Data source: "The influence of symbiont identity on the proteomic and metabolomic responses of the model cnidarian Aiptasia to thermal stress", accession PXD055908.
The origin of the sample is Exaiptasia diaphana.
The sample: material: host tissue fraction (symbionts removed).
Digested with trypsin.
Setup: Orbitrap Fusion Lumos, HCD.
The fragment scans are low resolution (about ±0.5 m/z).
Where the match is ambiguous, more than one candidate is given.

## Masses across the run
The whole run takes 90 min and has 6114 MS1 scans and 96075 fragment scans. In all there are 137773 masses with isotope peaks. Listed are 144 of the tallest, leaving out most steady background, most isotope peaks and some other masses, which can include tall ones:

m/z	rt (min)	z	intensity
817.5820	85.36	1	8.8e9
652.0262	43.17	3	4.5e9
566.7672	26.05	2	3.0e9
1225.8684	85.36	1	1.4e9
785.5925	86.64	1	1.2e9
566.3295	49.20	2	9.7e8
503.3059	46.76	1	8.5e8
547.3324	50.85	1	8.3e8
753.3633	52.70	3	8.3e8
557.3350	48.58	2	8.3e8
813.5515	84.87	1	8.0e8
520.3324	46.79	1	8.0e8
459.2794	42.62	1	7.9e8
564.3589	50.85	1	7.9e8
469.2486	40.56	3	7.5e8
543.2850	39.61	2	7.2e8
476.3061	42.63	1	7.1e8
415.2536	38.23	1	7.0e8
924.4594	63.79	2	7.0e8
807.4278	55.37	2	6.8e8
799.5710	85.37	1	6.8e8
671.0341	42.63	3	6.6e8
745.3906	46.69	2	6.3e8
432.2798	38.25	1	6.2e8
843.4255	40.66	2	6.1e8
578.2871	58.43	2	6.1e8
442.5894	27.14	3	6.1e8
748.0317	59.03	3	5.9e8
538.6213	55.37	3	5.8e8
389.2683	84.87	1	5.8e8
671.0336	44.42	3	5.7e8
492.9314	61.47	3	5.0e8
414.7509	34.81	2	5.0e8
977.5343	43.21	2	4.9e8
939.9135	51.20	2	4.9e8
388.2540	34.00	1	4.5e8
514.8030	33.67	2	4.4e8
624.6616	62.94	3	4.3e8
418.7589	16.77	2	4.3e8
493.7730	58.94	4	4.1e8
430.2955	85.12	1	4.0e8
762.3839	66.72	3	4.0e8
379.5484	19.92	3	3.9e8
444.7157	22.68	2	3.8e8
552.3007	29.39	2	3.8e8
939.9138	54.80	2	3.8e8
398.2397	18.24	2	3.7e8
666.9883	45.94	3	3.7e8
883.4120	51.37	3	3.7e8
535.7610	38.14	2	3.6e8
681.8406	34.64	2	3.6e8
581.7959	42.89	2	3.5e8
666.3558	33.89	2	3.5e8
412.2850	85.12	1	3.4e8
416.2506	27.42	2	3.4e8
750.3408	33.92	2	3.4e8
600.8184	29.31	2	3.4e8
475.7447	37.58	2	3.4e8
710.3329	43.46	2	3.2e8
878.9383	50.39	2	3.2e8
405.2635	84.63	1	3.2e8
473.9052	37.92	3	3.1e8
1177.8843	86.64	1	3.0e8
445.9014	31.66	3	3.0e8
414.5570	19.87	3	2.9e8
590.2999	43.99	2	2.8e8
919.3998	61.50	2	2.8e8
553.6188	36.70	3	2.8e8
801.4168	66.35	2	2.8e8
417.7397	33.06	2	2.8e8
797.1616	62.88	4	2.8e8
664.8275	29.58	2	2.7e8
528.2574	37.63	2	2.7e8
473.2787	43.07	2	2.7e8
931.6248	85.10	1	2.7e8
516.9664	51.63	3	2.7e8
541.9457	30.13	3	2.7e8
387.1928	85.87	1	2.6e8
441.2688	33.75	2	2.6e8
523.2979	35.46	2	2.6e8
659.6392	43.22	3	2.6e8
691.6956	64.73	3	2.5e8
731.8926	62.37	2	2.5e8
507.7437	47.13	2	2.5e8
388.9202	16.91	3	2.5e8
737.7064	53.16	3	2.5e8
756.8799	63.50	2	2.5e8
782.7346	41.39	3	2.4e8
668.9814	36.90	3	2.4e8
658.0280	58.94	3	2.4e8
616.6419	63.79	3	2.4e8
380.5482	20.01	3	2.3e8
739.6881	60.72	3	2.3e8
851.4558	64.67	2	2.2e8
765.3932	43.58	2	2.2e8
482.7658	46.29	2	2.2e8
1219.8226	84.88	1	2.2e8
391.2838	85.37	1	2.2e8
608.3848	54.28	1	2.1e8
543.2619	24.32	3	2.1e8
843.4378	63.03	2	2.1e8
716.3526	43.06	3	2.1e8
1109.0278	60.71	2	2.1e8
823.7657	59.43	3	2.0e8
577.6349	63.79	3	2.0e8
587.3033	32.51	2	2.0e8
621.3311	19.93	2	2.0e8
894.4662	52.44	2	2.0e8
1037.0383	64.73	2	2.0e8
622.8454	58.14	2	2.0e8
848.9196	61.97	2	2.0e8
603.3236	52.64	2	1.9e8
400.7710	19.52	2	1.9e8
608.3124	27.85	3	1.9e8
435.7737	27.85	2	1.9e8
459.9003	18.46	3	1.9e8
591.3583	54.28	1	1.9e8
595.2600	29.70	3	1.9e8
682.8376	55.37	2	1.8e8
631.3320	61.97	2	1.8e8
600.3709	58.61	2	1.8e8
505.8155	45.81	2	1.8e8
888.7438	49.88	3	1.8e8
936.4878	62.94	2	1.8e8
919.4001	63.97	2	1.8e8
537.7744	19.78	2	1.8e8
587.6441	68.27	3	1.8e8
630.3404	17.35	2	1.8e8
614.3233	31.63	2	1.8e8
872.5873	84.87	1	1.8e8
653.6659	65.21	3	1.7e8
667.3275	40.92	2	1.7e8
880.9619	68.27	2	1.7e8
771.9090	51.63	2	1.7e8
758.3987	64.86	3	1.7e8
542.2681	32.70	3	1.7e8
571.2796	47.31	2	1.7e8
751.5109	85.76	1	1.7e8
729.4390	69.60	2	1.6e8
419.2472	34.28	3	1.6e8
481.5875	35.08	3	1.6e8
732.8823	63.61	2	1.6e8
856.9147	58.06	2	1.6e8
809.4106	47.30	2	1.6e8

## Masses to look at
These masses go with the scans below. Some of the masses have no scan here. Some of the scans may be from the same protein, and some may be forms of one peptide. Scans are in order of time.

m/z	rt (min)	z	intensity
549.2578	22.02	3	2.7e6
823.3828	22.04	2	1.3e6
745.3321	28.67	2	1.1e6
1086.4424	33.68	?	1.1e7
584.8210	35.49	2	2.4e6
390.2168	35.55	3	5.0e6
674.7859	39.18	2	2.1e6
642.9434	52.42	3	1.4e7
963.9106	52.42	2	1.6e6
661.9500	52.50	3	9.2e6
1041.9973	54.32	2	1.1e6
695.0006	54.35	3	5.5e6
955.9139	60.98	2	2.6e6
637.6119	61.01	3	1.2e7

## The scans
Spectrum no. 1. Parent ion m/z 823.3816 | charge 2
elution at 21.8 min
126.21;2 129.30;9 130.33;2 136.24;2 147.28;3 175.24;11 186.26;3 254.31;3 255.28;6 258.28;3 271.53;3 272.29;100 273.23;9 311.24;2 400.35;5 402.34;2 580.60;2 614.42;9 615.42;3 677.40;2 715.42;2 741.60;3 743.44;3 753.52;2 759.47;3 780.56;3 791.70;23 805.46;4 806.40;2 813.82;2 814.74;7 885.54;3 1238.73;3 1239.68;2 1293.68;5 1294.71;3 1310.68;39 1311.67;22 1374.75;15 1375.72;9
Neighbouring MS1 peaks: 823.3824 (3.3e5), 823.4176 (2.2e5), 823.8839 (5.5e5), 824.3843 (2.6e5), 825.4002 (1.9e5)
Identified fragments:
ion	m/z
y1	175.24
y2	272.29
b3	400.35
b5	614.42
b6	743.44
b12	1374.75
y2-H2O	254.31
y2-NH3	255.28
y8-H2O	885.54
a1	129.30
a6	715.42
b5 isotope	615.42
b12 isotope	1375.72
Hits:
- RQDVDEM[+15.9949]INAADPR - 90%

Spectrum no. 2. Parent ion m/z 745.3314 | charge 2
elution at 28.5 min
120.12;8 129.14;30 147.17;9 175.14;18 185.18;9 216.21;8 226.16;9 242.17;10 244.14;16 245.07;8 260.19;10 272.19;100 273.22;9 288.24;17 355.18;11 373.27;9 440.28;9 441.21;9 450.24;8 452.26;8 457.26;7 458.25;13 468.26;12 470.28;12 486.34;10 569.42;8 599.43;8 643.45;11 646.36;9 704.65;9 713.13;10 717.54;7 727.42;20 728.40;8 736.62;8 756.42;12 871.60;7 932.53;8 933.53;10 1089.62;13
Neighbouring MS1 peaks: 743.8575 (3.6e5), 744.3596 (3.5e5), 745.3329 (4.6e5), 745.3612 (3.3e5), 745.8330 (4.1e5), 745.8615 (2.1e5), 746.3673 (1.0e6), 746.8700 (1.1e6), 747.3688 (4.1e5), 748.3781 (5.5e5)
Relative to scan 1, the neutral mass is about 156.10 Da lighter. Recurring here: that scan's y1 and y2. Shifted by that mass: scan 1's b3 to 244.14 (b2 here).
Identified fragments:
ion	m/z
y1	175.14
y2	272.19
y6	643.45
y7	756.42
y8++	452.26
b2	244.14
b2-H2O	226.16
b5-H2O	569.42
a2	216.21
y4-H2O or b4-H2O	440.28
b4-NH3 or y4-NH3	441.21
b4 or y4	458.25
precursor-H2O++	736.62
Hits:
- QDVDEM[+15.9949]INAADPR - 99%

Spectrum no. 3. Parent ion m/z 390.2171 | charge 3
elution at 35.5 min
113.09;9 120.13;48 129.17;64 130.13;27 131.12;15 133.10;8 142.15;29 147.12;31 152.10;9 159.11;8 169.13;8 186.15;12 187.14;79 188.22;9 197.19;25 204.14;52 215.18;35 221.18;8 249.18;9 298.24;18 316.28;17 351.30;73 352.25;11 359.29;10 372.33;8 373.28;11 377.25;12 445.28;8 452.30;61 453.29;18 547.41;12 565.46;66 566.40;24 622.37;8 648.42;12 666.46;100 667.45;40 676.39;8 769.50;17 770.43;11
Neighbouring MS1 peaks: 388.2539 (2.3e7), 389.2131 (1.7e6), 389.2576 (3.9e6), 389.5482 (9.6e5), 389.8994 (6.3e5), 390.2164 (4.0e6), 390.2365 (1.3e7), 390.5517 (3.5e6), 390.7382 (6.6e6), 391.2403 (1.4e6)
Identified fragments:
ion	m/z
y1	147.12
y3++	197.19
y5	622.37
y6	769.50
b2	159.11
b5	547.41
y1-H2O	129.17
a4	372.33
Imm-F	120.13
y6 isotope	770.43
Hits:
- GTIKFNDFVK - 98%

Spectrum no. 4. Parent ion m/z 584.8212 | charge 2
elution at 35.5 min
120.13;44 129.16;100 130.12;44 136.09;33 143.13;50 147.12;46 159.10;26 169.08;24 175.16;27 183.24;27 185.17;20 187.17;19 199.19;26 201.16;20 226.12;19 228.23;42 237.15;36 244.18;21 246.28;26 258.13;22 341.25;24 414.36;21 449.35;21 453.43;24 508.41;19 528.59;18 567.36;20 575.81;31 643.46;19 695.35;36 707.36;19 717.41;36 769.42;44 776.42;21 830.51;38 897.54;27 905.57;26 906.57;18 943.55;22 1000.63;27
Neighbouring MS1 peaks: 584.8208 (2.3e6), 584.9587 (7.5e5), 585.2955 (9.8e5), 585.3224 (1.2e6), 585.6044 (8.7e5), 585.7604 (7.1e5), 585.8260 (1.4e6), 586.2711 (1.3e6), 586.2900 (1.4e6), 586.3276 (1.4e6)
Same neutral mass as scan 3, at another charge and at about the same time. The peaks in common include scan 3's b2, y1 and y6.
Identified fragments:
ion	m/z
y1	147.12
y2	246.28
y4	508.41
y6	769.42
y7	897.54
y7++	449.35
b2	159.10
b7	776.42
y1-H2O	129.16
y2-H2O	228.23
b6-H2O	643.46
b8-H2O	905.57
a3	244.18
precursor-H2O++	575.81
Imm-F	120.13
b8-H2O isotope	906.57
Hits:
- GTIKFNDFVK - 99%

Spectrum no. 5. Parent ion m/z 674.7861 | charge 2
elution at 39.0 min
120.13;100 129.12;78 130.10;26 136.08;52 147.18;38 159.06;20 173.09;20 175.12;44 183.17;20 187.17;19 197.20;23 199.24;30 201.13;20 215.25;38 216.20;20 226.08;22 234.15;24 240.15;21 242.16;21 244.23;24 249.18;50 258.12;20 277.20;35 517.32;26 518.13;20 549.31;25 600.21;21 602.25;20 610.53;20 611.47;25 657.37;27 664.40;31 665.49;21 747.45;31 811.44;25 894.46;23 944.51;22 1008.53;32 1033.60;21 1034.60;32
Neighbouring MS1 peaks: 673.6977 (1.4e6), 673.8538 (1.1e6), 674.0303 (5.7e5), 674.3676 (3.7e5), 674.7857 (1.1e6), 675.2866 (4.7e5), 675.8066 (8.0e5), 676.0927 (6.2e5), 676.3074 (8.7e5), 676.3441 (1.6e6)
Identified fragments:
ion	m/z
y1	175.12
y4	549.31
y5	664.40
y6	811.44
b2	277.20
a2	249.18
a5	657.37
Hits:
- FENFM[+15.9949]DLM[+15.9949]NR - 99%

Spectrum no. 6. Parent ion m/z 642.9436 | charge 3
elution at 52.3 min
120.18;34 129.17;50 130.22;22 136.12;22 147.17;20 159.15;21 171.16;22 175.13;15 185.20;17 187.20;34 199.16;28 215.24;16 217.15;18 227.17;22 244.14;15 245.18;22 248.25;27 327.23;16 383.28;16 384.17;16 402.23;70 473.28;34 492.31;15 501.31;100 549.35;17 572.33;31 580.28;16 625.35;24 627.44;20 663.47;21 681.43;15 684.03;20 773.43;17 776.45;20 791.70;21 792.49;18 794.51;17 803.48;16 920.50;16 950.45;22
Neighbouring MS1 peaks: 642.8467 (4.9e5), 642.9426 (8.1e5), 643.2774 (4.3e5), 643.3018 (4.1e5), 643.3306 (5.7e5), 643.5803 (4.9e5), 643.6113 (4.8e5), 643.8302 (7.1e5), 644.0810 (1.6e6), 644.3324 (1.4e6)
Identified fragments:
ion	m/z
y1	147.17
y2	248.25
y4	549.35
y6	773.43
y7	920.50
y10++	627.44
y11++	684.03
b2	129.17
b4-H2O	327.23
b8-H2O++	402.23
Imm-F	120.18
Imm-W	159.15
Hits:
- AGSESEIM[+15.9949]DAFSHWDTK - 99%

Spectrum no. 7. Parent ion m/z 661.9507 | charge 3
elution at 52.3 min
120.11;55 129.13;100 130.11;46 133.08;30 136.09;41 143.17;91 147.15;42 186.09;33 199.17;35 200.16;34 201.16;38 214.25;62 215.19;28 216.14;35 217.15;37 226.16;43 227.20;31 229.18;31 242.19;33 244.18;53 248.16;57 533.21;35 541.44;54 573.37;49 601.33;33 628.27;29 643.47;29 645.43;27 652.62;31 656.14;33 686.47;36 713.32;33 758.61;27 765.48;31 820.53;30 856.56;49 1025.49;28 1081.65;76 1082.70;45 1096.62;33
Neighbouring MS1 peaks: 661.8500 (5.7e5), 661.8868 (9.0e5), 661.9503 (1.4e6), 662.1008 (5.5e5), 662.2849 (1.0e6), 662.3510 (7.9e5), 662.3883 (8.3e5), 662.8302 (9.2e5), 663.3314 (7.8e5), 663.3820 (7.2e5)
Identified fragments: -
Hits: unidentified

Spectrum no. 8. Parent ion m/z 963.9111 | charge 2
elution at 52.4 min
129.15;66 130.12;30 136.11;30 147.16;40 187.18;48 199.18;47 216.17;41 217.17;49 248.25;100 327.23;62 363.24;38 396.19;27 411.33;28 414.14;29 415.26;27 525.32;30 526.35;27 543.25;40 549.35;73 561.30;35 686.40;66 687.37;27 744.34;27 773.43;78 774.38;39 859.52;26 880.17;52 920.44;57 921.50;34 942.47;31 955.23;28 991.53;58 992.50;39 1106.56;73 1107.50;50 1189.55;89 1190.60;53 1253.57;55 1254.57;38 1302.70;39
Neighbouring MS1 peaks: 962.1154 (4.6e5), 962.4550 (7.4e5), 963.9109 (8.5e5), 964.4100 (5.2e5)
The same neutral mass as scan 6, at another charge and at about the same time. Recurring here: scan 6's b2, y1, y2, y4, y6 and y7.
Identified fragments:
ion	m/z
y1	147.16
y2	248.25
y3	363.24
y4	549.35
y5	686.40
y6	773.43
y7	920.44
y8	991.53
y9	1106.56
y10	1253.57
b2	129.15
b3	216.17
b6	561.30
b4-H2O	327.23
b5-H2O	414.14
b6-H2O	543.25
precursor-H2O++	955.23
y5 isotope	687.37
y6 isotope	774.38
y7 isotope	921.50
y8 isotope	992.50
y9 isotope	1107.50
y10 isotope	1254.57
Hits:
- AGSESEIM[+15.9949]DAFSHWDTK - 99%

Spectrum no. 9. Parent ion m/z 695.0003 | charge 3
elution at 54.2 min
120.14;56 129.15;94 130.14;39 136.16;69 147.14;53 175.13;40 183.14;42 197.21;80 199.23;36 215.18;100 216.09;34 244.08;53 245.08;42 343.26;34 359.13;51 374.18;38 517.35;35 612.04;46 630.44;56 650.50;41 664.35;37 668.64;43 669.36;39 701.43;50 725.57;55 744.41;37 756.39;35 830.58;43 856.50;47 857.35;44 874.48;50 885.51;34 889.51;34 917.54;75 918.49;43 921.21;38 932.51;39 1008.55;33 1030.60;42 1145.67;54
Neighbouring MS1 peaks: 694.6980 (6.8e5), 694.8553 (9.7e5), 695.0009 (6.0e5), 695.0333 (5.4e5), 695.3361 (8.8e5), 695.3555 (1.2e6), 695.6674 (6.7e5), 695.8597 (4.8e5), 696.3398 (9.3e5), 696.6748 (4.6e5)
Identified fragments:
ion	m/z
y1	147.14
y6	650.50
y9	1008.55
y11++	612.04
y13++	725.57
y15++	856.50
y16++	921.21
y1-H2O	129.15
a2	215.18
Imm-Y	136.16
Hits:
- ELEDM[+15.9949]INDVDKDGLGYIK - 99%

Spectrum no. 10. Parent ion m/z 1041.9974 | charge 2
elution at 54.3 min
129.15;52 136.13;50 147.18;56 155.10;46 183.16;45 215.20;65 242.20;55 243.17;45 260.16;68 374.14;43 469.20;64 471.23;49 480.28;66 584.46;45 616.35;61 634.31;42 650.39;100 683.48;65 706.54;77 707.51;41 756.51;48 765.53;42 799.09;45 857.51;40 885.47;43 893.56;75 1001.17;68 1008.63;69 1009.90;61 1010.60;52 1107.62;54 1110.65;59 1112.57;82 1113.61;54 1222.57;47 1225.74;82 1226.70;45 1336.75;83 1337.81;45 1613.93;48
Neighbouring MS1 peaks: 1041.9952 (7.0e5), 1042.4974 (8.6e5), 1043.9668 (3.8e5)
Same neutral mass as scan 9, in a different charge state and at about the same time. Shared peaks include that scan's y1, y6 and y9.
Identified fragments:
ion	m/z
y1	147.18
y2	260.16
y4	480.28
y6	650.39
y7	765.53
y8	893.56
y9	1008.63
y10	1107.62
y11	1222.57
y12	1336.75
y14++	799.09
b5	634.31
y1-H2O	129.15
y2-H2O	242.20
b4-H2O	469.20
b5-H2O	616.35
a2	215.20
Imm-Y	136.13
y12 isotope	1337.81
Hits:
- ELEDM[+15.9949]INDVDKDGLGYIK - 99%

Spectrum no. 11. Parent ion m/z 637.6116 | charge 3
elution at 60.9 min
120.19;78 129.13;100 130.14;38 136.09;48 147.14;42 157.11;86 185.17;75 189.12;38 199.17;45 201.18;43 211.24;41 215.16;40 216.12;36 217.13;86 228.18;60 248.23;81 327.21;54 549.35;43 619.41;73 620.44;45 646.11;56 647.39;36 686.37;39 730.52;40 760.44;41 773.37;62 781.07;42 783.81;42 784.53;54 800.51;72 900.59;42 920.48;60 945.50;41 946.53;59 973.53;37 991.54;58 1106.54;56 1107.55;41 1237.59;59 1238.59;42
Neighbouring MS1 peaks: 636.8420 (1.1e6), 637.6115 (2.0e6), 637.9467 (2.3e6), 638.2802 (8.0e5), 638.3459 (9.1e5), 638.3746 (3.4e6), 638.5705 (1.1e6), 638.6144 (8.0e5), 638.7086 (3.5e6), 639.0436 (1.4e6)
Against scan 8, the neutral mass is about 15.99 Da lighter. Recurring here: scan 8's b2, y1, y2, y4, y5, y6, y8 and y9. Moved by the same mass: that scan's y10 to 1237.59.
Identified fragments:
ion	m/z
y1	147.14
y2	248.23
y4	549.35
y5	686.37
y6	773.37
y8	991.54
y9	1106.54
y10	1237.59
y10++	619.41
y13++	783.81
b2	129.13
b4-H2O	327.21
y7 or b9	920.48
Imm-F	120.19
y9 isotope	1107.55
y10 isotope	1238.59
Hits:
- AGSESEIMDAFSHWDTK - 99%

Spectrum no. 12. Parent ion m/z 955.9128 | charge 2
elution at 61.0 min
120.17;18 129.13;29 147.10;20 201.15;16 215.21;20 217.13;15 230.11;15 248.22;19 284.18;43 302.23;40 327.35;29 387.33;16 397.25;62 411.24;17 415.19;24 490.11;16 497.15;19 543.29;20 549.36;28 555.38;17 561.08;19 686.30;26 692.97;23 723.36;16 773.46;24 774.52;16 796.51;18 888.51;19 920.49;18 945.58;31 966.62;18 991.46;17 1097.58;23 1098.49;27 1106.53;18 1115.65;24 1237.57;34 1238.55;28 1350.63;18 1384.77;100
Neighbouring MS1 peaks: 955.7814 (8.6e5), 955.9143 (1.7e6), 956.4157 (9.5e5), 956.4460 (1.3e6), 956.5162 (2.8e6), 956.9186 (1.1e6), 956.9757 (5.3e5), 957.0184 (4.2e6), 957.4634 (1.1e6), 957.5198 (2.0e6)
Same neutral mass as scan 11, in a different charge state and at about the same time. Shared peaks include that scan's b2, y1, y2, y4, y5, y6, y9 and y10.
Identified fragments:
ion	m/z
y1	147.10
y2	248.22
y4	549.36
y5	686.30
y6	773.46
y9	1106.53
y10	1237.57
y11	1350.63
b2	129.13
b6	561.08
y2-H2O	230.11
b4-H2O	327.35
b6-H2O	543.29
y7 or b9	920.49
y8 or b10	991.46
Imm-F	120.17
y10 isotope	1238.55
Hits:
- AGSESEIMDAFSHWDTK - 99%

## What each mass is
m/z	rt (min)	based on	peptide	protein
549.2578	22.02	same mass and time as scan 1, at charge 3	RQDVDEM[+15.9949]INAADPR	EF-hand domain-containing protein (A0A913YXA9)
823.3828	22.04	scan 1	RQDVDEM[+15.9949]INAADPR	EF-hand domain-containing protein (A0A913YXA9)
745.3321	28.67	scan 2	QDVDEM[+15.9949]INAADPR	EF-hand domain-containing protein (A0A913YXA9)
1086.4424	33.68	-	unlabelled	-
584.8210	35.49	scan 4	GTIKFNDFVK	EF-hand domain-containing protein (A0A913YXA9)
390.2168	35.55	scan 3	GTIKFNDFVK	EF-hand domain-containing protein (A0A913YXA9)
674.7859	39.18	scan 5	FENFM[+15.9949]DLM[+15.9949]NR	EF-hand domain-containing protein (A0A913YXA9)
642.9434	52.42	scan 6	AGSESEIM[+15.9949]DAFSHWDTK	EF-hand domain-containing protein (A0A913YXA9)
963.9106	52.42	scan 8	AGSESEIM[+15.9949]DAFSHWDTK	EF-hand domain-containing protein (A0A913YXA9)
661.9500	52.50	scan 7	unlabelled	-
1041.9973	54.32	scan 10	ELEDM[+15.9949]INDVDKDGLGYIK	EF-hand domain-containing protein (A0A913YXA9)
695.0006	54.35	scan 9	ELEDM[+15.9949]INDVDKDGLGYIK	EF-hand domain-containing protein (A0A913YXA9)
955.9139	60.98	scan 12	AGSESEIMDAFSHWDTK	EF-hand domain-containing protein (A0A913YXA9)
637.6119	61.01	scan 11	AGSESEIMDAFSHWDTK	EF-hand domain-containing protein (A0A913YXA9)

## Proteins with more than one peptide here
- Scans 1, 2, 3, 4, 5, 6, 8, 9, 10, 11 and 12: 6 peptides of EF-hand domain-containing protein (A0A913YXA9). These scans cover residues 199-226, 230-246, 269-282 and 285-294 of its 297 residues.